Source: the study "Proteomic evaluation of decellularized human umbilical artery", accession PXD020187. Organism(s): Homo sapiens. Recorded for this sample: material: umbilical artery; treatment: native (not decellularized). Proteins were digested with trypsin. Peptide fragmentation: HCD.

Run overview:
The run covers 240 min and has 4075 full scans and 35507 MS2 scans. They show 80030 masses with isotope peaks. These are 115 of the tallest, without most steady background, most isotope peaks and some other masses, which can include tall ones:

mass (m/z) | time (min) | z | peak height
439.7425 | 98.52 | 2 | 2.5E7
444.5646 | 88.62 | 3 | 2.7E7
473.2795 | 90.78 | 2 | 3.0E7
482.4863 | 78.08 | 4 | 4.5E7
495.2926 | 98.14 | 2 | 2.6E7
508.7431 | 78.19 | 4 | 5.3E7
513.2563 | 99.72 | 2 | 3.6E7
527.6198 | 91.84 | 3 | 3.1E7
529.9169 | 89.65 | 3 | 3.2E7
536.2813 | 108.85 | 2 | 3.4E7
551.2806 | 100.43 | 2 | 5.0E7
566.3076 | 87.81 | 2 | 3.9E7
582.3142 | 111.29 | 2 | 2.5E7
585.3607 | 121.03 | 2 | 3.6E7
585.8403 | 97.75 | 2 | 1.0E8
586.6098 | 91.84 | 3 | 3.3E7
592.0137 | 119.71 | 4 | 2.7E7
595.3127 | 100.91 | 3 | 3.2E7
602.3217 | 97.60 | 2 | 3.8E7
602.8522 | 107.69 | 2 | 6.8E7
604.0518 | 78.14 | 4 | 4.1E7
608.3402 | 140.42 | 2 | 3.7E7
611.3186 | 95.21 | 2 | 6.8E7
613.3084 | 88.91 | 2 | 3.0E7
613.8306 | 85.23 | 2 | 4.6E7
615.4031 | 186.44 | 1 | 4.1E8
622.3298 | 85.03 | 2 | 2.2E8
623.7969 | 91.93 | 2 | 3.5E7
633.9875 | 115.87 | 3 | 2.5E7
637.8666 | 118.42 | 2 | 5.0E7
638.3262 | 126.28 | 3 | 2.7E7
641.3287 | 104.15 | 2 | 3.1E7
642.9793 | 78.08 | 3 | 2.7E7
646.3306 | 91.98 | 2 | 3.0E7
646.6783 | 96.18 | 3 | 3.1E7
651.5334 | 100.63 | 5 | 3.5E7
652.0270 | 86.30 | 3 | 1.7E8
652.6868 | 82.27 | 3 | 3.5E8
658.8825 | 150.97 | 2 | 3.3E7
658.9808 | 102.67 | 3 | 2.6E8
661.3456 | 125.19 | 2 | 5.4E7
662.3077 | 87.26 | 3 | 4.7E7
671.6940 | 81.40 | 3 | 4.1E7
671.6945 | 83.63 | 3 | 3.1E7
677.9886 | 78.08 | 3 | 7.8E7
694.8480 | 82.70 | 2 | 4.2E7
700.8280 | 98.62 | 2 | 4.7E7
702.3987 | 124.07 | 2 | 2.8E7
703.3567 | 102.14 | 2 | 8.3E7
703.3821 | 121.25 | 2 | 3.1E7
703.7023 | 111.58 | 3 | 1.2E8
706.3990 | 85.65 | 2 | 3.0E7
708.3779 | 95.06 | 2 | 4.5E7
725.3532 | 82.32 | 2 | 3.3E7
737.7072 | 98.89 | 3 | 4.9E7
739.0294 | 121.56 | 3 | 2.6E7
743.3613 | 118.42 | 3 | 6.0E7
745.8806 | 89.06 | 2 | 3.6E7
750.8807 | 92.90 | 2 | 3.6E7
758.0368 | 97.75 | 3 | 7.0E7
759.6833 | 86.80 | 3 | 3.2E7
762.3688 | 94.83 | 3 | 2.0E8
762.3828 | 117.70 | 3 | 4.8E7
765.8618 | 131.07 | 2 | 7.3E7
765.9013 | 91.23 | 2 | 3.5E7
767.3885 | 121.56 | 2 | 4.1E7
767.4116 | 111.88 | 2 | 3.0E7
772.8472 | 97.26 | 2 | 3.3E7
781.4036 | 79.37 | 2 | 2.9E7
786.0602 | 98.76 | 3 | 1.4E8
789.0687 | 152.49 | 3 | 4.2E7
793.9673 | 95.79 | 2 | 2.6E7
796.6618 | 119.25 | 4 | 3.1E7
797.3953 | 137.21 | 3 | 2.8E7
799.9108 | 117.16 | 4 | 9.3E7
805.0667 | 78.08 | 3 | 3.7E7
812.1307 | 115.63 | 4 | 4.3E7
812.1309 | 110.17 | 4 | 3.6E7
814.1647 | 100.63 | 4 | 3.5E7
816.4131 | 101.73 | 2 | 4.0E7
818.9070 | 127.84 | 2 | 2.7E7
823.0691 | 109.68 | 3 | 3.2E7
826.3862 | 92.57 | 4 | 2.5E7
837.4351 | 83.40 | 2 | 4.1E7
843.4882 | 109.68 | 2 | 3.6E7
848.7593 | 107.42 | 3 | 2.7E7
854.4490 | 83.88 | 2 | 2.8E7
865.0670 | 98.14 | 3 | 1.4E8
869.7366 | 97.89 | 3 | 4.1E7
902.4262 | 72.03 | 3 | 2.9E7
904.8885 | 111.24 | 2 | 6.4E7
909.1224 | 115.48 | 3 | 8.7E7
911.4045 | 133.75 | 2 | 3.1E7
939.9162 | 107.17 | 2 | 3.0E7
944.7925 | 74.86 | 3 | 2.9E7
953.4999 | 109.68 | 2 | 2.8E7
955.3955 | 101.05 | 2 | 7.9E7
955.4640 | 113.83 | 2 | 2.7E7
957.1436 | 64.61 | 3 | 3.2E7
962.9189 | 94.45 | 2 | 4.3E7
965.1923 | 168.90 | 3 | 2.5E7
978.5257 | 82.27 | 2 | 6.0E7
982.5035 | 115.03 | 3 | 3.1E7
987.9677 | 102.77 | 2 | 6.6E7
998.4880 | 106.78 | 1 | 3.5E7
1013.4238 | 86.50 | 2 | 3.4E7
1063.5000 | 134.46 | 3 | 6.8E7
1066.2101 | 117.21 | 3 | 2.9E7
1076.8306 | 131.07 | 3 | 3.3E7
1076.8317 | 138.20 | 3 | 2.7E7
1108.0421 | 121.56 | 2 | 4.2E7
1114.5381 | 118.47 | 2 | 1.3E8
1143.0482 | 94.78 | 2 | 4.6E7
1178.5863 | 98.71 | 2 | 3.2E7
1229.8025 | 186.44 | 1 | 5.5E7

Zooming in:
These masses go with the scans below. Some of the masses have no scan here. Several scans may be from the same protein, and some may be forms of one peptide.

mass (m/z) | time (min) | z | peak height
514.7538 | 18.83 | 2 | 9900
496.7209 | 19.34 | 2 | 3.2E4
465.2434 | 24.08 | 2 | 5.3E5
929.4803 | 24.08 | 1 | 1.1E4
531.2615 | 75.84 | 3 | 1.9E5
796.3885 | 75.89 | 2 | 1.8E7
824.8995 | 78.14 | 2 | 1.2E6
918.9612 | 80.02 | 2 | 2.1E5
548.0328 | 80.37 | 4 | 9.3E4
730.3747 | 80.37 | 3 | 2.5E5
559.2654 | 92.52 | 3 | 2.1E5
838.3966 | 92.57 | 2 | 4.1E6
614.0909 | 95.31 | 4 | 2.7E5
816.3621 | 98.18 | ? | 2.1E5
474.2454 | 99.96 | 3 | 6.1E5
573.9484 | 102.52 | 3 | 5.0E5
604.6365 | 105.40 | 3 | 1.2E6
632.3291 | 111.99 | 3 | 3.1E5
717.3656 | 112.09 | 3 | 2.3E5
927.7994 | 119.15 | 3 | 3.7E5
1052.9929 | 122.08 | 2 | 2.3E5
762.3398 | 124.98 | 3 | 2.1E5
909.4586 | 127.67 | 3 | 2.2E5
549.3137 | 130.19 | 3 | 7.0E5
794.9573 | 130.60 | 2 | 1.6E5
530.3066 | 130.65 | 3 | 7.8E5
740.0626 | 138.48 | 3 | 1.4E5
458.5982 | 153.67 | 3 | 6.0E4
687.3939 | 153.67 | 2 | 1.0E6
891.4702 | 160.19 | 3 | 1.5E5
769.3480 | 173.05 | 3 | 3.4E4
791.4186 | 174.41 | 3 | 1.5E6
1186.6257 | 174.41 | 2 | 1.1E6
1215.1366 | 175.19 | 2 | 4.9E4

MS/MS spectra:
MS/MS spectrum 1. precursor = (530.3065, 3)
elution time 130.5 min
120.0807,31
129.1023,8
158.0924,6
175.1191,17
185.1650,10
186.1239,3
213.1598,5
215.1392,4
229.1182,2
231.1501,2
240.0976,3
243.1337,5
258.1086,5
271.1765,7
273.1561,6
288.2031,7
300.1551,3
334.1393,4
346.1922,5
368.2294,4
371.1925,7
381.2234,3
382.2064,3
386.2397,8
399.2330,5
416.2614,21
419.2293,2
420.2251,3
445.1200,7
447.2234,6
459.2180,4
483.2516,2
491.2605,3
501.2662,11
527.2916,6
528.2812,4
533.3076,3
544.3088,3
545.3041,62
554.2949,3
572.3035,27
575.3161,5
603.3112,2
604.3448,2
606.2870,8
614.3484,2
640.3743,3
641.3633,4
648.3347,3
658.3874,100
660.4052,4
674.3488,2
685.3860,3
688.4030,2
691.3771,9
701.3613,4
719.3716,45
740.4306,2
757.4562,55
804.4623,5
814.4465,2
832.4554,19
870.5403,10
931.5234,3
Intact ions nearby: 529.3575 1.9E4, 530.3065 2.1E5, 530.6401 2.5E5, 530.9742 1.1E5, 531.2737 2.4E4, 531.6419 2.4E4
Labelled peaks: y1 +R = 175.1191, y2 +L = 288.2031, y3 +Q = 416.2614, y4 +E = 545.3041, y5 +L = 658.3874, y6 +V = 757.4562, y7 +L = 870.5403, b3 +SGK = 273.1561, b4 +L = 386.2397, b5 +D = 501.2662, b6 +A = 572.3035, b7 +F = 719.3716, b8 +L = 832.4554, b9 +V = 931.5234, y1-NH3 = 158.0924, y2-NH3 = 271.1765, y3-NH3 = 399.2330, y4-H2O = 527.2916, y4-NH3 = 528.2812, y5-H2O = 640.3743, y5-NH3 = 641.3633, y6-NH3 = 740.4306, b4-H2O = 368.2294, b5-H2O = 483.2516, b6-H2O = 554.2949, b7-H2O = 701.3613, b8-H2O = 814.4465, a6 = 544.3088, a7 = 691.3771, a8 = 804.4623, internal LV-CO = 185.1650, internal GK = 186.1239, internal LV = 213.1598, internal LE-CO = 215.1392, internal LD = 229.1182, internal EQ-H2O = 240.0976, internal LE = 243.1337, internal EQ = 258.1086, internal LDA = 300.1551, internal DAF = 334.1393, internal LEQ = 371.1925, internal LDAF = 447.2234, immonium F = 120.0807
Leading candidate: SGKLDAFLVLEQLR
Conf.: 0.99

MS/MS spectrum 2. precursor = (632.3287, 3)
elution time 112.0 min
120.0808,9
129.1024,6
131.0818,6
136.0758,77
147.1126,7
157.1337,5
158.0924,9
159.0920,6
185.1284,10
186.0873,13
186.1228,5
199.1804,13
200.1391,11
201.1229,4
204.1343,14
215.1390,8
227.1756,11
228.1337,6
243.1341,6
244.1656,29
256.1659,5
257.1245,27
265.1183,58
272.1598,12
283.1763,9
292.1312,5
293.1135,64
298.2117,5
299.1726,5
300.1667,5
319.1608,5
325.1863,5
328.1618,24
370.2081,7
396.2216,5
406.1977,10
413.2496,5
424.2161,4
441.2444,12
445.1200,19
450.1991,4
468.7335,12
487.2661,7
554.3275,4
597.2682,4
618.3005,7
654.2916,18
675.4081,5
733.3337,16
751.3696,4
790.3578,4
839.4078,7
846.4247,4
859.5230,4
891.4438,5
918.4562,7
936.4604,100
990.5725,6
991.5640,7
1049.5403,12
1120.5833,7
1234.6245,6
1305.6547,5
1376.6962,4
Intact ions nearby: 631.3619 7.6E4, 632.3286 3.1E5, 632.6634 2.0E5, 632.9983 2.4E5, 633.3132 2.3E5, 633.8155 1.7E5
Labelled peaks: y1 +K = 147.1126, y2 +G = 204.1343, y3 +D = 319.1608, y4 +M = 450.1991, y5 +F = 597.2682, y6 +G = 654.2916, y7 +K[Carbamidomethyl] = 839.4078, y8 +P = 936.4604, y8^2 = 468.7335, y9 +I = 1049.5403, y10 +A = 1120.5833, y11 +N = 1234.6245, y12 +A = 1305.6547, y13 +A = 1376.6962, b2 +YE = 293.1135, b3 +I = 406.1977, y1-H2O = 129.1024, y2-H2O = 186.1228, y8-H2O = 918.4562, a2 = 265.1183, internal LA-CO = 157.1337, internal AN-CO = 158.0924, internal LA = 185.1284, internal AN = 186.0873, internal IL-CO = 199.1804, internal EI-CO = 215.1390, internal IL = 227.1756, internal EI = 243.1341, internal LAA = 256.1659, internal AAN = 257.1245, internal PK[Carbamidomethyl] = 283.1763, internal ILA = 298.2117, internal NAI = 299.1726, internal AANA = 328.1618, internal LAAN = 370.2081, internal NAIP = 396.2216, internal PK[Carbamidomethyl]GF = 487.2661, internal PK[Carbamidomethyl]GFMD = 733.3337, immonium F = 120.0808, immonium Y = 136.0758
Leading candidate: YEILAANAIPK[Carbamidomethyl]GFMDGK
Conf.: 0.90

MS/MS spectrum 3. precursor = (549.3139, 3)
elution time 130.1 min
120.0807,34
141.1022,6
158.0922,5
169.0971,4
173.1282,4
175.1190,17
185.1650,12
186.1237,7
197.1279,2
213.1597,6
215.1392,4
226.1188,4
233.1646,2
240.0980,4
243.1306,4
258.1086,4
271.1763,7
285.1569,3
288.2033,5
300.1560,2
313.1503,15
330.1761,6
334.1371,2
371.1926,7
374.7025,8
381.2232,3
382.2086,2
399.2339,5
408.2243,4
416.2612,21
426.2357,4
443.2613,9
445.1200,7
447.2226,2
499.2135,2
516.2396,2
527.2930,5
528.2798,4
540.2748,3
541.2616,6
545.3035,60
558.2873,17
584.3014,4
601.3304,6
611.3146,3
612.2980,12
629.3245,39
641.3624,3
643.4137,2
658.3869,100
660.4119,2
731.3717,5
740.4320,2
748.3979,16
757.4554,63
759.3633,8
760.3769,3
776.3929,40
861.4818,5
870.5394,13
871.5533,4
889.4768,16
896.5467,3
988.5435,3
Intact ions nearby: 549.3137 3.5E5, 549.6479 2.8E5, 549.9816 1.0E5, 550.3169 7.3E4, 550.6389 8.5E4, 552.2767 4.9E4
Against scan 1, this peptide measures about 57.02 Da heavier. The peaks in common include that scan's y1, y2, y3, y4, y5, y6 and y7. Moved by the same mass: scan 1's b3 to 330.1761, b4 to 443.2613, b5 to 558.2873, b6 to 629.3245, b7 to 776.3929.
Labelled peaks: y1 +R = 175.1190, y2 +L = 288.2033, y3 +Q = 416.2612, y4 +E = 545.3035, y5 +L = 658.3869, y6 +V = 757.4554, y7 +L = 870.5394, b3 +[Carbamidomethyl]-SGK = 330.1761, b4 +L = 443.2613, b5 +D = 558.2873, b6 +A = 629.3245, b7 +F = 776.3929, b8 +L = 889.4768, b9 +V = 988.5435, y1-NH3 = 158.0922, y2-NH3 = 271.1763, y3-NH3 = 399.2339, y4-H2O = 527.2930, y4-NH3 = 528.2798, y5-NH3 = 641.3624, y6-NH3 = 740.4320, b3-NH3 = 313.1503, b4-NH3 = 426.2357, b5-H2O = 540.2748, b5-NH3 = 541.2616, b6-H2O = 611.3146, b6-NH3 = 612.2980, b7-NH3 = 759.3633, a6 = 601.3304, a7 = 748.3979, a8 = 861.4818, internal LV-CO = 185.1650, internal GK = 186.1237, internal LV = 213.1597, internal EQ-H2O = 240.0980, internal EQ = 258.1086, internal LDA = 300.1560, internal DAF = 334.1371, internal LEQ = 371.1926, internal LDAF = 447.2226, immonium F = 120.0807
Leading candidate: [Carbamidomethyl]-SGKLDAFLVLEQLR
Conf.: 0.70
Could also be: SGK[Carbamidomethyl]LDAFLVLEQLR (prob. 0.05)
Positional isomers that this scan does not fully resolve.

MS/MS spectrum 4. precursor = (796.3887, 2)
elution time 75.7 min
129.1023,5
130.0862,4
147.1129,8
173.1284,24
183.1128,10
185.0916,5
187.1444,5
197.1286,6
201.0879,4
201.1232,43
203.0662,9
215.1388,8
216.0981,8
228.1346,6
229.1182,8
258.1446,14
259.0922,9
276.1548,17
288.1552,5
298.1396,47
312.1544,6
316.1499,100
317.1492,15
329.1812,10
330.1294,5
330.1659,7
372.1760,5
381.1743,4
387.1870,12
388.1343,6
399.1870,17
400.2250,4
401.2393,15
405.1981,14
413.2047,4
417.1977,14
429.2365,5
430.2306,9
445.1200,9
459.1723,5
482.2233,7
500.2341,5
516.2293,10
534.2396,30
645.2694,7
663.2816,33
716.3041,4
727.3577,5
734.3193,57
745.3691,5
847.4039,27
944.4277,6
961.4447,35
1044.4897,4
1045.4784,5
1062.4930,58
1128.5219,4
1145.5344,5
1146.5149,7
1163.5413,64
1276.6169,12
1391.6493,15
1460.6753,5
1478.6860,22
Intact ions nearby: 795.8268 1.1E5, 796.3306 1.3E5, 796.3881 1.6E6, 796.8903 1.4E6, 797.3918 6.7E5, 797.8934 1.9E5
Labelled peaks: y1 +K = 147.1129, y2 +E = 276.1548, y3 +E = 405.1981, y4 +E = 534.2396, y5 +E = 663.2816, y6 +A = 734.3193, y7 +L = 847.4039, y8 +N = 961.4447, y9 +T = 1062.4930, y10 +T = 1163.5413, y11 +L = 1276.6169, y12 +D = 1391.6493, y13 +S = 1478.6860, b2 +IS = 201.1232, b3 +D = 316.1499, b4 +L = 429.2365, b7 +TTN = 745.3691, y1-H2O = 129.1023, y1-NH3 = 130.0862, y2-H2O = 258.1446, y3-H2O = 387.1870, y4-H2O = 516.2293, y5-H2O = 645.2694, y6-H2O = 716.3041, y8-NH3 = 944.4277, y9-H2O = 1044.4897, y10-H2O = 1145.5344, y10-NH3 = 1146.5149, y13-H2O = 1460.6753, b2-H2O = 183.1128, b3-H2O = 298.1396, b7-H2O = 727.3577, a2 = 173.1284, a3 = 288.1552, a4 = 401.2393, internal LT-CO = 187.1444, internal LT-H2O = 197.1286, internal AE = 201.0879, internal SD = 203.0662, internal LT = 215.1388, internal TN = 216.0981, internal NL = 228.1346, internal DL = 229.1182, internal EE = 259.0922, internal DLT-H2O = 312.1544, internal TNL = 329.1812, internal AEE = 330.1294, internal DLT = 330.1659, internal EEE = 388.1343, internal SDLT = 417.1977, internal LTTN = 430.2306, internal AEEE = 459.1723
Leading candidate: ISDLTTNLAEEEEK
Conf.: 0.99

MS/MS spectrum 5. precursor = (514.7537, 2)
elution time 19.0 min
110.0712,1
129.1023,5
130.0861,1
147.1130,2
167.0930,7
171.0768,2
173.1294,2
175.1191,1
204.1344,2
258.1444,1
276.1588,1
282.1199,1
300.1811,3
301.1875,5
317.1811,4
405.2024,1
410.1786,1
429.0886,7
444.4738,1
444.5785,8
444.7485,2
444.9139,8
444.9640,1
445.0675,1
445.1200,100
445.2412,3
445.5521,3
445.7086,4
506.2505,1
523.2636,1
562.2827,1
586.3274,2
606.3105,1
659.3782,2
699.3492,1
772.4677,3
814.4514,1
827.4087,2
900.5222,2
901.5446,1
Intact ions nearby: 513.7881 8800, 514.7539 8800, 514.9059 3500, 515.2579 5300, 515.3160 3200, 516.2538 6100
Labelled peaks: y1 +K = 147.1130, y2 +E = 276.1588, y3 +E = 405.2024, y4 +T = 506.2505, b2 +[Carbamidomethyl]-HS = 282.1199, b3 +Q = 410.1786, b4 +L = 523.2636, y1-H2O = 129.1023, y1-NH3 = 130.0861, y2-H2O = 258.1444, a1 = 167.0930, immonium H = 110.0712
Leading candidate: [Carbamidomethyl]-HSQLTEEK
Conf.: 0.30
Could also be: H[Carbamidomethyl]SQLTEEK (prob. 0.05)
Positional isomers that this scan does not fully resolve.

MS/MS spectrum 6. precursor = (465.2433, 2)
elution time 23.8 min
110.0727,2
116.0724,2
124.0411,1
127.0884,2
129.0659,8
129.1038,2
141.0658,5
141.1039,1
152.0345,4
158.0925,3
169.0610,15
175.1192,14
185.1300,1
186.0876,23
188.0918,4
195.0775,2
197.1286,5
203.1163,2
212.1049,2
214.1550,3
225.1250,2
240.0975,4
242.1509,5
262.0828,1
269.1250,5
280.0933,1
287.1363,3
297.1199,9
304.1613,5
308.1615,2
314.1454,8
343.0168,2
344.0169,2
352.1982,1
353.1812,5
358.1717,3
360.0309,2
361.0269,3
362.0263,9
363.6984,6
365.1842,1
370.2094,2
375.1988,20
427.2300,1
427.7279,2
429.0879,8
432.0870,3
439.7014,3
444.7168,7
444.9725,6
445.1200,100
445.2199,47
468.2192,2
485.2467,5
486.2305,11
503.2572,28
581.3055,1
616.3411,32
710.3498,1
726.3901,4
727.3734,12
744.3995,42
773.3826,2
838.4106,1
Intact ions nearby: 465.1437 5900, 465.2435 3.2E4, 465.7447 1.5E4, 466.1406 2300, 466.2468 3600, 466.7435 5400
Labelled peaks: y1 +R = 175.1192, y2 +E = 304.1613, y3 +A = 375.1988, y4 +Q = 503.2572, y5 +L = 616.3411, y6 +Q = 744.3995, b2 +GQ = 186.0876, b3 +Q = 314.1454, b4 +L = 427.2300, y2-NH3 = 287.1363, y3-NH3 = 358.1717, y4-H2O = 485.2467, y4-NH3 = 486.2305, y6-H2O = 726.3901, y6-NH3 = 727.3734, y6-H2O^2 = 363.6984, y7-H2O^2 = 427.7279, b2-NH3 = 169.0610, b3-NH3 = 297.1199, a2 = 158.0925, internal QL-CO = 214.1550, internal QL = 242.1509, internal QQL = 370.2094
Leading candidate: GQQLQAER
Conf.: 0.99

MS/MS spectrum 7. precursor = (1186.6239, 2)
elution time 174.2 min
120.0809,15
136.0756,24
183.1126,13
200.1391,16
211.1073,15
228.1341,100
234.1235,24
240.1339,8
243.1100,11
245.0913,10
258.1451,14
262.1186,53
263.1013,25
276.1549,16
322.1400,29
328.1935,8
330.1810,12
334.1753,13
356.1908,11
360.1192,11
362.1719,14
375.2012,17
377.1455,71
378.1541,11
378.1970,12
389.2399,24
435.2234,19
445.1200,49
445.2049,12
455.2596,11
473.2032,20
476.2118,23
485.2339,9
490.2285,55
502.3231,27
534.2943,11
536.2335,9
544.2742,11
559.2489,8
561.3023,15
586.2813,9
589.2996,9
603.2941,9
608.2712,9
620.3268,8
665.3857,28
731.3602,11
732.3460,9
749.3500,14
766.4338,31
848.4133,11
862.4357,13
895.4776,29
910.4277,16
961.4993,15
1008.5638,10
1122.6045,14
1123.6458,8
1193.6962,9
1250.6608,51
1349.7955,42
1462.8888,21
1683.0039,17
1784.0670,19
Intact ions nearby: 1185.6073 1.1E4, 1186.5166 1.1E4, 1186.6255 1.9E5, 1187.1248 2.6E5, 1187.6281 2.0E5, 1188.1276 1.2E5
Labelled peaks: y2 +EK = 276.1549, y3 +L = 389.2399, y4 +L = 502.3231, y5 +Y = 665.3857, y6 +T = 766.4338, y7 +E = 895.4776, y8 +I = 1008.5638, b2 +IN = 228.1341, b3 +F = 375.2012, b4 +D = 490.2285, b5 +V = 589.2996, b8 +TGY = 910.4277, y2-H2O = 258.1451, b2-NH3 = 211.1073, b4-NH3 = 473.2032, a2 = 200.1391, a5 = 561.3023, internal NF-CO = 234.1235, internal GAN = 243.1100, internal NF = 262.1186, internal FD = 263.1013, internal TGY = 322.1400, internal GYI = 334.1753, internal GANI = 356.1908, internal FDV = 362.1719, internal NFD = 377.1455, internal TGYI = 435.2234, internal NFDV = 476.2118, immonium F = 120.0809, immonium Y = 136.0756
Leading candidate: INFDVTGYIVGANIETYLLEK
Conf.: 0.99

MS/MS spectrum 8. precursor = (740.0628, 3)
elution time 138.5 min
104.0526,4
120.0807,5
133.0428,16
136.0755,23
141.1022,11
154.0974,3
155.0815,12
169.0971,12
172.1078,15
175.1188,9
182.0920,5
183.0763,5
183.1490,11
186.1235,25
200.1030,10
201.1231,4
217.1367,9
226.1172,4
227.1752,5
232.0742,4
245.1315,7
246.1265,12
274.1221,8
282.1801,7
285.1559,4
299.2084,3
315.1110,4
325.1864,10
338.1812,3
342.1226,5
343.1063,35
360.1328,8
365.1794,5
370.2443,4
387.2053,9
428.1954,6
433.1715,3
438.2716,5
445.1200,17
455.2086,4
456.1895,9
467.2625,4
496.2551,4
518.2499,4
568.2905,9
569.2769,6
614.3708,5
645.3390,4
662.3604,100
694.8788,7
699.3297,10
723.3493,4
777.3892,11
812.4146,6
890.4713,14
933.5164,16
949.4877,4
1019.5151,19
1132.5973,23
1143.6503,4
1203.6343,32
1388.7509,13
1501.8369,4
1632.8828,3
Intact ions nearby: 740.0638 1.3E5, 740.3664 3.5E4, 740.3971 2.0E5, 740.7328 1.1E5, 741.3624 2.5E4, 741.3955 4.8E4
Labelled peaks: y1 +R = 175.1188, y2 +Y = 338.1812, y5 +PNL = 662.3604, y6 +D = 777.3892, y7 +L = 890.4713, y8 +E = 1019.5151, y9 +L = 1132.5973, y10 +A = 1203.6343, y11 +K[Carbamidomethyl] = 1388.7509, y11^2 = 694.8788, y12 +I = 1501.8369, y13 +M = 1632.8828, b2 +QA = 200.1030, b3 +C[Carbamidomethyl] = 360.1328, y5-NH3 = 645.3390, b2-H2O = 182.0920, b2-NH3 = 183.0763, b3-H2O = 342.1226, b3-NH3 = 343.1063, b4-H2O = 455.2086, b4-NH3 = 456.1895, b5-H2O = 568.2905, b5-NH3 = 569.2769, b6-H2O = 699.3297, b7-H2O = 812.4146, a2 = 172.1078, internal LM-CO = 217.1367, internal IL = 227.1752, internal AC[Carbamidomethyl] = 232.0742, internal LM = 245.1315, internal C[Carbamidomethyl]I-CO = 246.1265, internal C[Carbamidomethyl]I = 274.1221, internal IK[Carbamidomethyl] = 299.2084, internal PNL = 325.1864, internal IK[Carbamidomethyl]A = 370.2443, internal C[Carbamidomethyl]IL = 387.2053, immonium M = 104.0526, immonium C(cam) = 133.0428, immonium Y = 136.0755
Leading candidate: QAC[Carbamidomethyl]ILMIK[Carbamidomethyl]ALELDPNLYR
Conf.: 0.90

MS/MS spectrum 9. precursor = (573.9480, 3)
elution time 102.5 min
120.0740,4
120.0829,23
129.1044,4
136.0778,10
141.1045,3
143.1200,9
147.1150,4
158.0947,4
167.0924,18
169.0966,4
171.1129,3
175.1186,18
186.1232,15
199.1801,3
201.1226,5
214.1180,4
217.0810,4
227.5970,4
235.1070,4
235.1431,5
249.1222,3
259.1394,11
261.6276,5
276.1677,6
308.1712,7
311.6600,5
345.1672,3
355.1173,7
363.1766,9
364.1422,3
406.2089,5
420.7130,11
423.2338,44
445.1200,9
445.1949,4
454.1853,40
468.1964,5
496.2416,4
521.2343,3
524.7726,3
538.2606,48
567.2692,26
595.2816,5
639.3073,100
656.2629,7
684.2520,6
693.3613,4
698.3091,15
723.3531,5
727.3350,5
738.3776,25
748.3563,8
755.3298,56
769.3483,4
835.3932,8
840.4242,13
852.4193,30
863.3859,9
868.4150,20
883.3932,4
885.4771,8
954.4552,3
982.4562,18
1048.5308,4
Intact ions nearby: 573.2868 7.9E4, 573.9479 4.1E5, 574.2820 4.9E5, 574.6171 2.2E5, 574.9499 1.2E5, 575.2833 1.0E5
Labelled peaks: y1 +R = 175.1186, y2 +T = 276.1677, y3 +F = 423.2338, y4 +D = 538.2606, y5 +T = 639.3073, y6 +V = 738.3776, y7 +N = 852.4193, b3 +[Carbamidomethyl]-VC[Carbamidomethyl]H = 454.1853, b3^2 = 227.5970, b4 +L = 567.2692, b5 +M = 698.3091, b6 +G = 755.3298, b7 +I = 868.4150, b8 +N = 982.4562, y1-NH3 = 158.0947, y2-NH3 = 259.1394, y3-NH3 = 406.2089, y4-NH3 = 521.2343, y7-NH3 = 835.3932, a6 = 727.3350, a7 = 840.4242, internal GI = 171.1129, internal NV-CO = 186.1232, internal VT = 201.1226, internal NV = 214.1180, internal TD = 217.0810, internal FT = 249.1222, immonium F = 120.0829
Leading candidate: [Carbamidomethyl]-VC[Carbamidomethyl]HLMGINVTDFTR
Conf.: 0.70
Could also be: VC[Carbamidomethyl]H[Carbamidomethyl]LMGINVTDFTR (prob. 0.05)
Positional isomers that this scan does not fully resolve.

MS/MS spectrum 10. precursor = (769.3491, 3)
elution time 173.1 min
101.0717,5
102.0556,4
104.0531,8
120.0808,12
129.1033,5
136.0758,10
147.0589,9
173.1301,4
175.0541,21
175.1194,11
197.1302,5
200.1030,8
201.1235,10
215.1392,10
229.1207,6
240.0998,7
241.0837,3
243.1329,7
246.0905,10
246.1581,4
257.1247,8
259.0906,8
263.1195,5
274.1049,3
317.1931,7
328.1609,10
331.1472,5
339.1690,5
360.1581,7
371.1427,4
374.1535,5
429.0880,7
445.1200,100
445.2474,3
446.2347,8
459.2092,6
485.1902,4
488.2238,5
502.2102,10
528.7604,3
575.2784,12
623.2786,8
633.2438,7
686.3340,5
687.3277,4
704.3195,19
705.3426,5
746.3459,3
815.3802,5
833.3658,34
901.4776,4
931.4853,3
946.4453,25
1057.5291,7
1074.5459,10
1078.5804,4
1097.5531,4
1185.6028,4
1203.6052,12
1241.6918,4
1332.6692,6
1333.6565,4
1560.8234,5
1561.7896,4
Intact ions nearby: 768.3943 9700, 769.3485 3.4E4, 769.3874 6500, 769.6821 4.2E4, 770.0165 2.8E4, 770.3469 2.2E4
Labelled peaks: y1 +R = 175.1194, y2 +A = 246.1581, y3 +A = 317.1931, y4 +E = 446.2347, y5 +E = 575.2784, y6 +E = 704.3195, y7 +E = 833.3658, y8 +L = 946.4453, b1 +[Carbamyl]-M = 175.0541, b2 +A = 246.0905, b3 +Q = 374.1535, b4 +Q = 502.2102, b5 +M = 633.2438, b6 +L = 746.3459, y9-H2O^2 = 528.7604, b4-NH3 = 485.1902, a1 = 147.0589, internal AQQ = 328.1609, internal MLD = 360.1581, immonium Q = 101.0717, immonium E = 102.0556, immonium M = 104.0531
Leading candidate: [Carbamyl]-MAQQMLDLEEQLEEEEAAR
Conf.: 0.90

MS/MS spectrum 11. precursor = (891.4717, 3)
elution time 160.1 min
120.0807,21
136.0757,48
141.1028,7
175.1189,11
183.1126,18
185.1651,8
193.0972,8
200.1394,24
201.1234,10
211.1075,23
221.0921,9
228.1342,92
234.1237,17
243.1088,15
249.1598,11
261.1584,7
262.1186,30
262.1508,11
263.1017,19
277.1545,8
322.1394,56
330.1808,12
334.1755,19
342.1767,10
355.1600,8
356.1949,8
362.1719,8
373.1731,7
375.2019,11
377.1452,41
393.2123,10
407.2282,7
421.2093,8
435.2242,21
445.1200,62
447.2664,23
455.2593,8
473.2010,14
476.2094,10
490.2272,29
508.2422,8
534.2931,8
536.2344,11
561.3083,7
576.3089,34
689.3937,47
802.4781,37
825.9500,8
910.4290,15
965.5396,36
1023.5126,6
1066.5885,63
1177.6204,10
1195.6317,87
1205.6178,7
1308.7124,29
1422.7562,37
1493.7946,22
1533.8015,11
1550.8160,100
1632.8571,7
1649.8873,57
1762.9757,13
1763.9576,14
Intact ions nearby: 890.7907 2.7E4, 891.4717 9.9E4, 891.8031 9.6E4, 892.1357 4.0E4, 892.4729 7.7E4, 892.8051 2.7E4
Relative to scan 7, this peptide measures about 300.16 Da heavier. Shared peaks include scan 7's b2, b3, b4 and b8. Shifted by that mass: scan 7's y2 to 576.3089 (y4 here), y3 to 689.3937 (y5 here), y4 to 802.4781 (y6 here), y5 to 965.5396 (y7 here), y6 to 1066.5885 (y8 here).
Labelled peaks: y1 +R = 175.1189, y2 +S = 262.1508, y3 +K[Carbamidomethyl] = 447.2664, y4 +E = 576.3089, y5 +L = 689.3937, y6 +L = 802.4781, y7 +Y = 965.5396, y8 +T = 1066.5885, y9 +E = 1195.6317, y10 +I = 1308.7124, y11 +N = 1422.7562, y12 +A = 1493.7946, y13 +G = 1550.8160, y14 +V = 1649.8873, y15 +I = 1762.9757, b2 +IN = 228.1342, b3 +F = 375.2019, b4 +D = 490.2272, b8 = 910.4290, b9 +I = 1023.5126, y9-H2O = 1177.6204, y13-NH3 = 1533.8015, y14-NH3 = 1632.8571, b2-NH3 = 211.1075, b4-NH3 = 473.2010, a2 = 200.1394, internal VT-H2O = 183.1126, internal GY-CO = 193.0972, internal VT = 201.1234, internal GY = 221.0921, internal NF-CO = 234.1237, internal GAN = 243.1088, internal YI-CO = 249.1598, internal NF = 262.1186, internal FD = 263.1017, internal YI = 277.1545, internal TGY = 322.1394, internal GYI = 334.1755, internal VGAN = 342.1767, internal GANI = 356.1949, internal FDV = 362.1719, internal DVTG = 373.1731, internal NFD = 377.1452, internal VTGY = 421.2093, internal TGYI = 435.2242, immonium F = 120.0807, immonium Y = 136.0757
Leading candidate: INFDVTGYIVGANIETYLLEK[Carbamidomethyl]SR
Conf.: 0.90

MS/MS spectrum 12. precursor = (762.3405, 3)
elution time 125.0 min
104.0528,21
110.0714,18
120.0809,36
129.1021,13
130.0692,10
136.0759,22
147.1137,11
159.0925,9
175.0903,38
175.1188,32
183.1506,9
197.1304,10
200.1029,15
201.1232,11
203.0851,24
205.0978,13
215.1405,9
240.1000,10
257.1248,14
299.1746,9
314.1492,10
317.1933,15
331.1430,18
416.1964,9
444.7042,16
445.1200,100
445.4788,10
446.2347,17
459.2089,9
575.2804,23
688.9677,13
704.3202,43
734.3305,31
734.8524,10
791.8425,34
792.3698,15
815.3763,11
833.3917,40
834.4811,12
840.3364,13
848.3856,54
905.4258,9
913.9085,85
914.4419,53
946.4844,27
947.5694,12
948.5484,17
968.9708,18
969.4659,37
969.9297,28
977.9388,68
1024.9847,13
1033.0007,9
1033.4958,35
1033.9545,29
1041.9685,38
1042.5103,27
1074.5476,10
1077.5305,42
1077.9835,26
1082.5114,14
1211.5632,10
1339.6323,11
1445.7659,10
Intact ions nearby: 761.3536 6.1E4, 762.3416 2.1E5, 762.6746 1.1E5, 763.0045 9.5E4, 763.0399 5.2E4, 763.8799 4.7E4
Against scan 10, the neutral mass is about 21.03 Da lighter. The peaks in common include scan 10's y1, y3, y4, y5 and y6.
Labelled peaks: y1 +R = 175.1188, y3 +AA = 317.1933, y4 +E = 446.2347, y5 +E = 575.2804, y6 +E = 704.3202, y12^2 = 734.3305, y13^2 +D = 791.8425, y14^2 +L = 848.3856, y15^2 +M = 913.9085, y16^2 +Q = 977.9388, y17^2 +Q = 1041.9685, b2 +MA = 203.0851, b3 +Q = 331.1430, a2 = 175.0903, immonium M = 104.0528
Leading candidate: MAQQMLDLEEQLEEEEAAR with a sodium ion in place of a proton (+21.982 Da) (unlocalised)
Conf.: 0.90

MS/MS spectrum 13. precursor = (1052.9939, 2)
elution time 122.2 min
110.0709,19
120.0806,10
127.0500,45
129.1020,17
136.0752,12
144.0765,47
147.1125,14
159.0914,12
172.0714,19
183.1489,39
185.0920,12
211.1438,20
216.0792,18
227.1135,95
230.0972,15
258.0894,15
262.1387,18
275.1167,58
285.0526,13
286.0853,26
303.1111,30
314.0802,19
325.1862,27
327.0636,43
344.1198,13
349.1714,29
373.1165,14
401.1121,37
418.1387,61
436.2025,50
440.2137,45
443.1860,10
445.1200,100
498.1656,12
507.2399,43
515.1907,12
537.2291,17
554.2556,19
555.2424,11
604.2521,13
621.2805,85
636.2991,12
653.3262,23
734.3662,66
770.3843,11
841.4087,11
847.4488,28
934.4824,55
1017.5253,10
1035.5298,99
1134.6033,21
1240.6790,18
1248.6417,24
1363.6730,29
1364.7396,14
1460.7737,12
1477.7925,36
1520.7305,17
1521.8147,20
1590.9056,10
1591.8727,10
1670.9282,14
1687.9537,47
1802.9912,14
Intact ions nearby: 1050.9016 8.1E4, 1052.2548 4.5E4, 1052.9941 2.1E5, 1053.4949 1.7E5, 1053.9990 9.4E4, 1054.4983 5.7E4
Labelled peaks: y1 +K = 147.1125, y2 +D = 262.1387, y3 +S = 349.1714, y4 +S = 436.2025, y5 +A = 507.2399, y6 +N = 621.2805, y7 +L = 734.3662, y8 +L = 847.4488, y9 +S = 934.4824, y10 +T = 1035.5298, y11 +V = 1134.6033, y12 +N = 1248.6417, y13 +D = 1363.6730, b1 +[Carbamidomethyl]-N = 172.0714, b2 +M = 303.1111, b3 +D = 418.1387, b4 +P = 515.1907, y1-H2O = 129.1020, y6-NH3 = 604.2521, y10-H2O = 1017.5253, b2-NH3 = 286.0853, b3-NH3 = 401.1121, b4-NH3 = 498.1656, a1 = 144.0765, a2 = 275.1167, internal PL-CO = 183.1489, internal PL = 211.1438, internal PLN = 325.1862, internal NDN = 344.1198, internal DPLN = 440.2137, internal NDNV = 443.1860, internal PLNDN = 554.2556, internal PLNDNV = 653.3262
Leading candidate: [Carbamidomethyl]-NMDPLNDNVTSLLNASSDK
Conf.: 0.80
Could also be: NM[Carbamidomethyl]DPLNDNVTSLLNASSDK (prob. 0.05)
Positional isomers that this scan does not fully resolve.

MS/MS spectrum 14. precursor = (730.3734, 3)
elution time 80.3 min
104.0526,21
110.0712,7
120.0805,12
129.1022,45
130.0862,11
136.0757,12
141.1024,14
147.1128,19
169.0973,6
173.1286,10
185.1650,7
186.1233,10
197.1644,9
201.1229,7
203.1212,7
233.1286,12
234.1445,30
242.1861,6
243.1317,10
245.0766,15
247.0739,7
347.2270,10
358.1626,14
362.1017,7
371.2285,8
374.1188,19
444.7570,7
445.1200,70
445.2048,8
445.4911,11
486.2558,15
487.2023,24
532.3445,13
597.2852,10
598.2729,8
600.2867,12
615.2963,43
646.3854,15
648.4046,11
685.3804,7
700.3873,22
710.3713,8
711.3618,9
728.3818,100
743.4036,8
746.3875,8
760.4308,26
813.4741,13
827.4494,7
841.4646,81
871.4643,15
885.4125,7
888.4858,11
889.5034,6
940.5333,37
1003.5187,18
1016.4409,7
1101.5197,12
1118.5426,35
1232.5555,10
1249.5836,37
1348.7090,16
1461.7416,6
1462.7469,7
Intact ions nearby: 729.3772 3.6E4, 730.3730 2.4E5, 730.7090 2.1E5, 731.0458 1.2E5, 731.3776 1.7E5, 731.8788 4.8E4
Labelled peaks: y1 +K = 147.1128, y2 +S = 234.1445, y3 +L = 347.2270, y4 +K[Carbamidomethyl] = 532.3445, y5 +N = 646.3854, y6 +N = 760.4308, y7 +Q = 888.4858, y8 +D = 1003.5187, y9 +D = 1118.5426, y10 +M = 1249.5836, y12 +LV = 1461.7416, b2 +KL = 242.1861, b3 +E = 371.2285, b4 +D = 486.2558, b5 +E = 615.2963, b6 +I = 728.3818, b7 +L = 841.4646, b8 +V = 940.5333, y1-H2O = 129.1022, y1-NH3 = 130.0862, y6-NH3 = 743.4036, y7-NH3 = 871.4643, y9-NH3 = 1101.5197, y10-NH3 = 1232.5555, b5-H2O = 597.2852, b5-NH3 = 598.2729, b6-H2O = 710.3713, b6-NH3 = 711.3618, a6 = 700.3873, a7 = 813.4741, internal LS-CO = 173.1286, internal LS = 201.1229, internal LE = 243.1317, internal ED = 245.0766, internal MD = 247.0739, internal LED = 358.1626, internal MDD = 362.1017, internal EDE = 374.1188, internal LEDE = 487.2023, immonium M = 104.0526, y12+i = 1462.7469
Leading candidate: KLEDEILVMDDQNNK[Carbamidomethyl]LSK
Conf.: 0.90

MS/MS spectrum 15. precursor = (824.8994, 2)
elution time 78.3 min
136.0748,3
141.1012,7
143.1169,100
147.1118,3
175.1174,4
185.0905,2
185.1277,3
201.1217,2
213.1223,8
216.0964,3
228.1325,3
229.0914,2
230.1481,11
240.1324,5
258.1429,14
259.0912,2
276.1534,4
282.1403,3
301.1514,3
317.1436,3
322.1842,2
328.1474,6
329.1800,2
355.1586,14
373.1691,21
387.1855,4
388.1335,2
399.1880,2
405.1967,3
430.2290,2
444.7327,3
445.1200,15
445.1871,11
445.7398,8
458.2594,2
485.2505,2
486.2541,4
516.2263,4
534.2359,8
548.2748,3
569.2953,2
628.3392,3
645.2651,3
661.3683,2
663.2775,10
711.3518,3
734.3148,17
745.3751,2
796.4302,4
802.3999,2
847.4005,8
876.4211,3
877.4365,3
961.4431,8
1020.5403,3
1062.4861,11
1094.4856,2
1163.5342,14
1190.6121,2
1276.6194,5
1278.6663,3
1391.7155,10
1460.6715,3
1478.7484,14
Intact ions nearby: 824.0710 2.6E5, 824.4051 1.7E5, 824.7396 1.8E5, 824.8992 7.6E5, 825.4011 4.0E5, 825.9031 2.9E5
Relative to scan 4, this peptide measures about 57.02 Da heavier. The peaks in common include scan 4's y4, y5, y6, y7, y8, y9, y10 and y11. Shifted by that mass: that scan's b2 to 258.1429, b3 to 373.1691, b4 to 486.2541.
Labelled peaks: y1 +K = 147.1118, y2 +E = 276.1534, y3 +E = 405.1967, y4 +E = 534.2359, y5 +E = 663.2775, y6 +A = 734.3148, y7 +L = 847.4005, y8 +N = 961.4431, y9 +T = 1062.4861, y10 +T = 1163.5342, y11 +L = 1276.6194, b2 +[Carbamidomethyl]-IS = 258.1429, b3 +D = 373.1691, b4 +L = 486.2541, y3-H2O = 387.1855, y4-H2O = 516.2263, y5-H2O = 645.2651, y13-H2O = 1460.6715, b2-H2O = 240.1324, b3-H2O = 355.1586, a1 = 143.1169, a2 = 230.1481, a4 = 458.2594, internal LA = 185.1277, internal TN = 216.0964, internal NL = 228.1325, internal EE = 259.0912, internal TTN = 317.1436, internal TNL = 329.1800, internal EEE = 388.1335, internal LTTN = 430.2290
Leading candidate: [Carbamidomethyl]-ISDLTTNLAEEEEK
Conf.: 0.70

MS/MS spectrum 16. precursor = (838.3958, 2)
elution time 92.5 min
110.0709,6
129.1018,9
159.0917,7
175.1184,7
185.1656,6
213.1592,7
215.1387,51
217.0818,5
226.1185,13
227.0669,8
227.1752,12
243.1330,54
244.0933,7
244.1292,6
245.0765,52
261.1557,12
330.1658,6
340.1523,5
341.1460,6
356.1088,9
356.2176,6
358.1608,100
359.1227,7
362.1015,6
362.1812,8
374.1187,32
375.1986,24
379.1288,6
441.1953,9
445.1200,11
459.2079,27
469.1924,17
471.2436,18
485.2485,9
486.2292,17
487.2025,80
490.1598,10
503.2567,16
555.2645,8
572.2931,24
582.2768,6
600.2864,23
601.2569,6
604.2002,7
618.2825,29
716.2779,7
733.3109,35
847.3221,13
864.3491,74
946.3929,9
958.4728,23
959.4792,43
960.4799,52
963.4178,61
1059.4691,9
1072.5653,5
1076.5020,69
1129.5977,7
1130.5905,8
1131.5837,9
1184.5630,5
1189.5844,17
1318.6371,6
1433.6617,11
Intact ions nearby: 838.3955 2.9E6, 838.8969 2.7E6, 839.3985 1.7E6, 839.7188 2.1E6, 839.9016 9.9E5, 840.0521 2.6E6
Labelled peaks: y2 +NK = 261.1557, y3 +N = 375.1986, y4 +Q = 503.2567, y5 +D = 618.2825, y6 +D = 733.3109, y7 +M = 864.3491, y8 +V = 963.4178, y9 +L = 1076.5020, y10 +I = 1189.5844, y11 +E = 1318.6371, y12 +D = 1433.6617, b2 +LE = 243.1330, b3 +D = 358.1608, b4 +E = 487.2025, b5 +I = 600.2864, y1-H2O = 129.1018, y2-NH3 = 244.1292, y4-H2O = 485.2485, y4-NH3 = 486.2292, y5-NH3 = 601.2569, y6-NH3 = 716.2779, y7-NH3 = 847.3221, y8-NH3 = 946.3929, y9-NH3 = 1059.4691, b3-H2O = 340.1523, b4-H2O = 469.1924, b5-H2O = 582.2768, a2 = 215.1387, a3 = 330.1658, a4 = 459.2079, a5 = 572.2931, internal LV-CO = 185.1656, internal LV = 213.1592, internal ED-CO = 217.0818, internal ED-H2O = 227.0669, internal IL = 227.1752, internal DQ = 244.0933, internal ED = 245.0765, internal EDE-H2O = 356.1088, internal EIL = 356.2176, internal MDD = 362.1015, internal EDE = 374.1187, internal DEIL = 471.2436, internal MDDQ = 490.1598
Leading candidate: LEDEILVMDDQNNK
Conf.: 0.99

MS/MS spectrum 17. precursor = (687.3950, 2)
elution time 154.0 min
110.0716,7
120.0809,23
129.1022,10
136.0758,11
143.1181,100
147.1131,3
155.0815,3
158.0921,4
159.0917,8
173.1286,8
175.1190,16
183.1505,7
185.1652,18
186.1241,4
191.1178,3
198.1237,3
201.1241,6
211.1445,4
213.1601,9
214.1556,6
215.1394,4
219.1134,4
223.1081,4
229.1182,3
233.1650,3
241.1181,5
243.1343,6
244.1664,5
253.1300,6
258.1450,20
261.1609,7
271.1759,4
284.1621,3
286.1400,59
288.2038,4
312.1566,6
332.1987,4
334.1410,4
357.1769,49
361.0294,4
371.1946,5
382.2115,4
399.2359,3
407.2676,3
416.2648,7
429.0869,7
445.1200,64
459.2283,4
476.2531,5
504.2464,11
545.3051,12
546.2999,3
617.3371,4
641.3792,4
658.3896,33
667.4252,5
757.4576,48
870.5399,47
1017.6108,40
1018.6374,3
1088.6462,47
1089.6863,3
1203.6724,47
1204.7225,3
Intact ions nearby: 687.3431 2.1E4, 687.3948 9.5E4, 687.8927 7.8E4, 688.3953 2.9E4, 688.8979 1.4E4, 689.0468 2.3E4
Compared with scan 1, the neutral mass is about 215.12 Da lighter. Recurring here: that scan's y1, y2, y3, y4, y5, y6 and y7. Shifted by that mass: that scan's b5 to 286.1400 (b2 here), b6 to 357.1769 (b3 here), b7 to 504.2464 (b4 here).
Labelled peaks: y1 +R = 175.1190, y2 +L = 288.2038, y3 +Q = 416.2648, y4 +E = 545.3051, y5 +L = 658.3896, y6 +V = 757.4576, y7 +L = 870.5399, y8 +F = 1017.6108, y9 +A = 1088.6462, y10 +D = 1203.6724, b2 +[Carbamidomethyl]-LD = 286.1400, b3 +A = 357.1769, b4 +F = 504.2464, y1-NH3 = 158.0921, y2-NH3 = 271.1759, y3-NH3 = 399.2359, a1 = 143.1181, a2 = 258.1450, a4 = 476.2531, internal LV-CO = 185.1652, internal AF-CO = 191.1178, internal LV = 213.1601, internal LE-CO = 215.1394, internal AF = 219.1134, internal FL-CO = 233.1650, internal LE = 243.1343, internal FL = 261.1609, internal AFL = 332.1987, internal DAF = 334.1410, internal LEQ = 371.1946, immonium F = 120.0809
Leading candidate: [Carbamidomethyl]-LDAFLVLEQLR
Conf.: 0.85

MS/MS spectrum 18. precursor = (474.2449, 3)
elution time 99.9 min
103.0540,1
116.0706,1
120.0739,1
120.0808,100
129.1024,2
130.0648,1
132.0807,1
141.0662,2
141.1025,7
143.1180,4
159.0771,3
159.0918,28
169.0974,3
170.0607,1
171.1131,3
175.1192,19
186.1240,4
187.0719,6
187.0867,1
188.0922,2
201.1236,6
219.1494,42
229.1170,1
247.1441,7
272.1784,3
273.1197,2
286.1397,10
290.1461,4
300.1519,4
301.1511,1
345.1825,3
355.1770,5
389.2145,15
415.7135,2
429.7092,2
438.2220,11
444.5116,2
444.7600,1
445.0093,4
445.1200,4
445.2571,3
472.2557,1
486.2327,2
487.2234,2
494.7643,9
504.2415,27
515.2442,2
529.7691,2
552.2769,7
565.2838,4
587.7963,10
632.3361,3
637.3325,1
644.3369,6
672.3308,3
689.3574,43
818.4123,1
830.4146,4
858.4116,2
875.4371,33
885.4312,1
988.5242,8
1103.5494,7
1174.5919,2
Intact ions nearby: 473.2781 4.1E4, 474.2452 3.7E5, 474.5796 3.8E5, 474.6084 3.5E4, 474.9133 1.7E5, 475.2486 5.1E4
Labelled peaks: y1 +R = 175.1192, y2 +D = 290.1461, y3 +V = 389.2145, y4 +D = 504.2415, y5 +K[Carbamidomethyl] = 689.3574, y5^2 = 345.1825, y6 +W = 875.4371, y6^2 = 438.2220, y7 +L = 988.5242, y7^2 = 494.7643, y8 +D = 1103.5494, y8^2 = 552.2769, y9 +A = 1174.5919, y9^2 = 587.7963, y10^2 +V = 637.3325, b2 +FV = 247.1441, y2-NH3 = 273.1197, y4-H2O = 486.2327, y5-NH3 = 672.3308, y6-NH3 = 858.4116, y6-NH3^2 = 429.7092, a2 = 219.1494, internal VA-CO = 143.1180, internal AD-CO = 159.0771, internal VA = 171.1131, internal AD = 187.0719, internal DL-CO = 201.1236, internal DL = 229.1170, internal VAD = 286.1397, internal K[Carbamidomethyl]D = 301.1511, internal K[Carbamidomethyl]DVD = 515.2442, immonium F = 120.0808, immonium W = 159.0918
Leading candidate: FVADLWK[Carbamidomethyl]DVDR
Conf.: 0.90

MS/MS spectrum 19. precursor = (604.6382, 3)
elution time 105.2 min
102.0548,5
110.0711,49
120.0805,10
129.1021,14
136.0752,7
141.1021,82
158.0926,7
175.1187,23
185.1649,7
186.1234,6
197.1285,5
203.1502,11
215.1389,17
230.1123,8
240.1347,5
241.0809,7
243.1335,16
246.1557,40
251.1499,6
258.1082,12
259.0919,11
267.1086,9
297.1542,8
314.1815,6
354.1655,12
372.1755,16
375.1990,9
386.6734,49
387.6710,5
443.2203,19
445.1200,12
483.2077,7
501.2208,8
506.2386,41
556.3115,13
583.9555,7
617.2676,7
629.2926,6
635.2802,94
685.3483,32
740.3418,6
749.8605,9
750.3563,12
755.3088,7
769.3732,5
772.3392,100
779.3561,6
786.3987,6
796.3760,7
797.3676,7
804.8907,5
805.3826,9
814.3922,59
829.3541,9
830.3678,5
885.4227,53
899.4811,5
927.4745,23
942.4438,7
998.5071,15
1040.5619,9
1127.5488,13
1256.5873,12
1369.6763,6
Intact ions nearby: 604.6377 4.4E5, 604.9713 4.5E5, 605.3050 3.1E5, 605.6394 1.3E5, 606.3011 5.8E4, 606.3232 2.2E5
Labelled peaks: y1 +R = 175.1187, y2 +A = 246.1557, y3 +E = 375.1990, y4 +M = 506.2386, y5 +E = 635.2802, y6 +H = 772.3392, y6^2 = 386.6734, y7 +L = 885.4227, y8 +I = 998.5071, y9 +E = 1127.5488, y10 +E = 1256.5873, y11 +L = 1369.6763, y12^2 +E = 749.8605, b1 +[Carbamidomethyl]-K = 186.1234, b2 +Q = 314.1815, b3 +E = 443.2203, b4 +L = 556.3115, b5 +E = 685.3483, b6 +E = 814.3922, b7 +I = 927.4745, b8 +L = 1040.5619, y1-NH3 = 158.0926, y5-H2O = 617.2676, y6-NH3 = 755.3088, y13-H2O^2 = 804.8907, y13-NH3^2 = 805.3826, b2-NH3 = 297.1542, b6-H2O = 796.3760, b6-NH3 = 797.3676, a6 = 786.3987, a7 = 899.4811, internal EL-CO = 215.1389, internal QE-CO = 230.1123, internal EE-H2O = 241.0809, internal EL = 243.1335, internal LH = 251.1499, internal QE = 258.1082, internal EE = 259.0919, internal HE = 267.1086, internal ELE-H2O = 354.1655, internal ELE = 372.1755, internal ELEE = 501.2208, immonium E = 102.0548, immonium H = 110.0711, y12^2+i = 750.3563
Leading candidate: [Carbamidomethyl]-KQELEEILHEMEAR
Conf.: 0.70
Could also be: K[Carbamidomethyl]QELEEILHEMEAR (prob. 0.20)
Positional isomers that this scan does not fully resolve.

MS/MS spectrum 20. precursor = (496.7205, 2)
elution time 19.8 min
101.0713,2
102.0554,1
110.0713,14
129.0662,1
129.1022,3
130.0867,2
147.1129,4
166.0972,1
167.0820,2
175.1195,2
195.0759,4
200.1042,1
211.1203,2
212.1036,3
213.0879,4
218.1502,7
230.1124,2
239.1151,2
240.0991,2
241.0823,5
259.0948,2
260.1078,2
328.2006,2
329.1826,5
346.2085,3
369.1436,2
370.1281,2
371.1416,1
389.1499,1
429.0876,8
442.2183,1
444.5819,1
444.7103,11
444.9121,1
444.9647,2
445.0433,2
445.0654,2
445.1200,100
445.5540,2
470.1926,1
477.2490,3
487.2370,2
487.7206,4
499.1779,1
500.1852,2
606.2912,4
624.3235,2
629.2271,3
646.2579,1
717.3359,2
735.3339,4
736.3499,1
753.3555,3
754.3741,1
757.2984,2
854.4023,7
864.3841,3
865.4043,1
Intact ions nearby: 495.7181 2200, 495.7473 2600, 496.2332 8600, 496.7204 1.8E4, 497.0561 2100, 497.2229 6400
Labelled peaks: y1 +K = 147.1129, y2 +A = 218.1502, y3 +Q = 346.2085, y4 +M = 477.2490, y5 +E = 606.2912, y6 +E = 735.3339, y7 +E = 864.3841, y1-H2O = 129.1022, y1-NH3 = 130.0867, y3-H2O = 328.2006, y3-NH3 = 329.1826, b2-H2O = 240.0991, b2-NH3 = 241.0823, b3-H2O = 369.1436, b3-NH3 = 370.1281, b5-H2O = 629.2271, a1 = 101.0713, a2 = 230.1124, precursor-H2O^2 = 487.7206, internal EMQ = 389.1499, immonium E = 102.0554
Leading candidate: QEEEMQAK
Conf.: 0.99

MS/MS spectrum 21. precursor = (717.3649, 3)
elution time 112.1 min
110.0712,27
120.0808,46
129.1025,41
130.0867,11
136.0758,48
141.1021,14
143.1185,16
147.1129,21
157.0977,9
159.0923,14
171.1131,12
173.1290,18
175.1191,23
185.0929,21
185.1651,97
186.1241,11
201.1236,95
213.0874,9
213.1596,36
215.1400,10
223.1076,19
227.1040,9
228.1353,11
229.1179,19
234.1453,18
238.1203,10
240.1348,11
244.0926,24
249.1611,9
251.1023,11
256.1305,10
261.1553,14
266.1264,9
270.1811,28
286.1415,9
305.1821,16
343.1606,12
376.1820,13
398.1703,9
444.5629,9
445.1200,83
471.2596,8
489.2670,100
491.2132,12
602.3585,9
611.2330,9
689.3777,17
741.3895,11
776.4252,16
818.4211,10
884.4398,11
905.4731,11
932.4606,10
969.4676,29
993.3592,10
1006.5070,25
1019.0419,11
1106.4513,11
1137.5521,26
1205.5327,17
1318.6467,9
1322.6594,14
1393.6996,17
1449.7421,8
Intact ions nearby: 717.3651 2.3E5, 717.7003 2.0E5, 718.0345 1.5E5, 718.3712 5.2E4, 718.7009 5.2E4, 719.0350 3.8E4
Labelled peaks: y1 +K = 147.1129, y2 +S = 234.1453, y3 +A = 305.1821, y5 +PS = 489.2670, y7 +SL = 689.3777, y10 +TES = 1006.5070, y11 +M = 1137.5521, y12 +K[Carbamidomethyl] = 1322.6594, y13 +A = 1393.6996, y18^2 = 969.4676, b2 +IV = 213.1596, b3 +G = 270.1811, y1-H2O = 129.1025, y1-NH3 = 130.0867, y5-H2O = 471.2596, a2 = 185.1651, internal PSA-H2O = 238.1203, internal PSA = 256.1305, internal GLD = 286.1415, internal PSAS = 343.1606
Leading candidate: IVGLDQMAK[Carbamidomethyl]MTESSLPSASK
Conf.: 0.90

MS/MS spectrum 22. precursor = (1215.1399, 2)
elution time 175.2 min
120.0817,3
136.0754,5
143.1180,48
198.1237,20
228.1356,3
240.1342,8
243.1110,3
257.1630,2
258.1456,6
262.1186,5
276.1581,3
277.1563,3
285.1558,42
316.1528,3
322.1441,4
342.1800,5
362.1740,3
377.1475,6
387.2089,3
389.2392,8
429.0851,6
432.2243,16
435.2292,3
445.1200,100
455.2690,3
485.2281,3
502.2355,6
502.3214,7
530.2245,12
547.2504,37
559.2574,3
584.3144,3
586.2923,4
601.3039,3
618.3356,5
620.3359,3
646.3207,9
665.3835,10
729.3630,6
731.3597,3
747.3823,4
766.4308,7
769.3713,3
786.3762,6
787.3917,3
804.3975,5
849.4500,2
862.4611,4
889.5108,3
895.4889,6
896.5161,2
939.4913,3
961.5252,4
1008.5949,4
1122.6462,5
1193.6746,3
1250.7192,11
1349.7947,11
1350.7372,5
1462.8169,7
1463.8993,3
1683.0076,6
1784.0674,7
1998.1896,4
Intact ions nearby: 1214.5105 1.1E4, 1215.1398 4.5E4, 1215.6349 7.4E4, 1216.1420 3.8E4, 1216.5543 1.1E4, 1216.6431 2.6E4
Against scan 7, this peptide measures about 57.03 Da heavier. Recurring here: scan 7's y2, y3, y4, y5, y6 and y7. Moved by the same mass: scan 7's b3 to 432.2243, b4 to 547.2504, b5 to 646.3207.
Labelled peaks: y2 +EK = 276.1581, y3 +L = 389.2392, y4 +L = 502.3214, y5 +Y = 665.3835, y6 +T = 766.4308, y7 +E = 895.4889, y13 = 1462.8169, b2 +[Carbamidomethyl]-IN = 285.1558, b3 +F = 432.2243, b4 +D = 547.2504, b5 +V = 646.3207, b7 +TG = 804.3975, y2-H2O = 258.1456, b4-NH3 = 530.2245, b6-H2O = 729.3630, b7-H2O = 786.3762, a1 = 143.1180, a2 = 257.1630, internal NI = 228.1356, internal GAN = 243.1110, internal NF = 262.1186, internal YI = 277.1563, internal DVT = 316.1528, internal VGAN = 342.1800, internal FDV = 362.1740, internal NFD = 377.1475, immonium F = 120.0817, immonium Y = 136.0754
Leading candidate: [Carbamidomethyl]-INFDVTGYIVGANIETYLLEK
Conf.: 0.75

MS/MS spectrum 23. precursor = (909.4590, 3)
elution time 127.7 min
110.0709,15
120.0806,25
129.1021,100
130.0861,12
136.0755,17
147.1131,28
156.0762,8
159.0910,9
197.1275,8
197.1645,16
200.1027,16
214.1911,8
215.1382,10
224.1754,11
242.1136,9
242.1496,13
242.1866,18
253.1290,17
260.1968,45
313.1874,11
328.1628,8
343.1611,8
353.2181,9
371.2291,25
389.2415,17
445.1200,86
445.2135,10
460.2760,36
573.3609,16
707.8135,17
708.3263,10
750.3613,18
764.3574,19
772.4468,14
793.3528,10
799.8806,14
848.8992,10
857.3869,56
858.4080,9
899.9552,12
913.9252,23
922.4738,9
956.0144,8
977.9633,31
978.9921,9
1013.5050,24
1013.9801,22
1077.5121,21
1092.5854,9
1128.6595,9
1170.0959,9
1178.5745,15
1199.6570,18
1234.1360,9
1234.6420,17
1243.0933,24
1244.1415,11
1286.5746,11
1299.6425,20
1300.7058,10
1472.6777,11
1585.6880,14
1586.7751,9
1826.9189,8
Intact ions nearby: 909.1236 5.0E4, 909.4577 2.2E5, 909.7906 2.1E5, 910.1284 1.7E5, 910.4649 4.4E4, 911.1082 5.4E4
Labelled peaks: y1 +K = 147.1131, y2 +L = 260.1968, y3 +E = 389.2415, y4 +A = 460.2760, y5 +I = 573.3609, y7 +AQ = 772.4468, y11 = 1199.6570, y16^2 = 956.0144, y17^2 +D = 1013.5050, y21^2 = 1178.5745, y22^2 +E = 1243.0933, y23^2 +L = 1299.6425, b2 +KL = 242.1866, b3 +E = 371.2291, b11 = 1286.5746, b12^2 +Q = 707.8135, b13^2 +I = 764.3574, b14^2 +A = 799.8806, b15^2 +D = 857.3869, b16^2 +L = 913.9252, b17^2 +Q = 977.9633, b19^2 +AQ = 1077.5121, y1-H2O = 129.1021, y1-NH3 = 130.0861, b2-H2O = 224.1754, b3-H2O = 353.2181, a2 = 214.1911, internal QA = 200.1027, internal QI = 242.1496, internal QIA = 313.1874, internal QAQ = 328.1628, immonium H = 110.0709, immonium F = 120.0806
Leading candidate: KLEGDASDFH[Carbamidomethyl]EQIADLQAQIAELK
Conf.: 0.60
Could also be: KLEGDASDFHE[Carbamidomethyl]QIADLQAQIAELK (prob. 0.10)
Positional isomers that this scan does not fully resolve.

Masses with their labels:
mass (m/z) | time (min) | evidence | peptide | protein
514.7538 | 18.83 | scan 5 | [Carbamidomethyl]-HSQLTEEK (only a guess) | MYH11, if the peptide is right
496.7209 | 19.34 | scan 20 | QEEEMQAK | MYH11
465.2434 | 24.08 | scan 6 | GQQLQAER | MYH11
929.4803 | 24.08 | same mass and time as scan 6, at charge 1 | GQQLQAER | MYH11
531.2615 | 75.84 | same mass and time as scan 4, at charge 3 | ISDLTTNLAEEEEK | MYH11
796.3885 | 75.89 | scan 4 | ISDLTTNLAEEEEK | MYH11
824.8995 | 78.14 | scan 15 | [Carbamidomethyl]-ISDLTTNLAEEEEK (uncertain) | MYH11, if the peptide is right
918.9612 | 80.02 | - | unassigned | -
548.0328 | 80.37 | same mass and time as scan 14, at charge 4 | KLEDEILVMDDQNNK[Carbamidomethyl]LSK | MYH11
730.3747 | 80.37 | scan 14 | KLEDEILVMDDQNNK[Carbamidomethyl]LSK | MYH11
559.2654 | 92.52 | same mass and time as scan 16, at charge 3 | LEDEILVMDDQNNK | MYH11
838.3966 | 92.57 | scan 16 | LEDEILVMDDQNNK | MYH11
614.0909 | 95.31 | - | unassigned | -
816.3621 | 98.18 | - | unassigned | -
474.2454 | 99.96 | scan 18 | FVADLWK[Carbamidomethyl]DVDR | MYH11
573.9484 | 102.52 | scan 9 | [Carbamidomethyl]-VC[Carbamidomethyl]HLMGINVTDFTR (uncertain) | MYH11, if the peptide is right
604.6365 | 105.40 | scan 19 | [Carbamidomethyl]-KQELEEILHEMEAR (site uncertain) | MYH11
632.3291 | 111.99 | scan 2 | YEILAANAIPK[Carbamidomethyl]GFMDGK | MYH11
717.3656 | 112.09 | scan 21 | IVGLDQMAK[Carbamidomethyl]MTESSLPSASK | MYH11
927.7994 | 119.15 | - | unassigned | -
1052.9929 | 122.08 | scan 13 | [Carbamidomethyl]-NMDPLNDNVTSLLNASSDK (site uncertain) | MYH11
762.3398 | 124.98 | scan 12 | MAQQMLDLEEQLEEEEAAR, carrying a sodium ion in place of a proton (+21.982 Da) at an undetermined site | MYH11
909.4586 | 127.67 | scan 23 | KLEGDASDFH[Carbamidomethyl]EQIADLQAQIAELK (uncertain) | MYH11, if the peptide is right
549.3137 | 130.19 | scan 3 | [Carbamidomethyl]-SGKLDAFLVLEQLR (uncertain) | MYH11, if the peptide is right
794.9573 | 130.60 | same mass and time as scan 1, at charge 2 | SGKLDAFLVLEQLR | MYH11
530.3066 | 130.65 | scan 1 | SGKLDAFLVLEQLR | MYH11
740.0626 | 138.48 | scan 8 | QAC[Carbamidomethyl]ILMIK[Carbamidomethyl]ALELDPNLYR | MYH11
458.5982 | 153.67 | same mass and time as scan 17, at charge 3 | [Carbamidomethyl]-LDAFLVLEQLR | MYH11
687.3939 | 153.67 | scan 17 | [Carbamidomethyl]-LDAFLVLEQLR | MYH11
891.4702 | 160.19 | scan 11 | INFDVTGYIVGANIETYLLEK[Carbamidomethyl]SR | MYH11 (or a close relative)
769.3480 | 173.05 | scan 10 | [Carbamyl]-MAQQMLDLEEQLEEEEAAR | MYH11
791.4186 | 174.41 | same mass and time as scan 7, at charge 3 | INFDVTGYIVGANIETYLLEK | MYH11 (or a close relative)
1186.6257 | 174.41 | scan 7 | INFDVTGYIVGANIETYLLEK | MYH11 (or a close relative)
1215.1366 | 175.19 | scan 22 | [Carbamidomethyl]-INFDVTGYIVGANIETYLLEK (uncertain) | MYH11 (or a close relative), if the peptide is right

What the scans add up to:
- Scans 1, 2, 4, 6, 7, 8, 10, 11, 12, 13, 14, 16, 17, 18, 19, 20 and 21: 16 peptides of Myosin-11 (MYH11, P35749). These scans cover residues 248-270, 595-644, 687-700, 728-762, 850-857, 917-930, 938-945, 948-966, 982-999 and 1008-1021 of its 1972 residues. 2 of the peptides could also come from a close relative. Scans 3, 5, 9, 15, 22 and 23 may belong here too.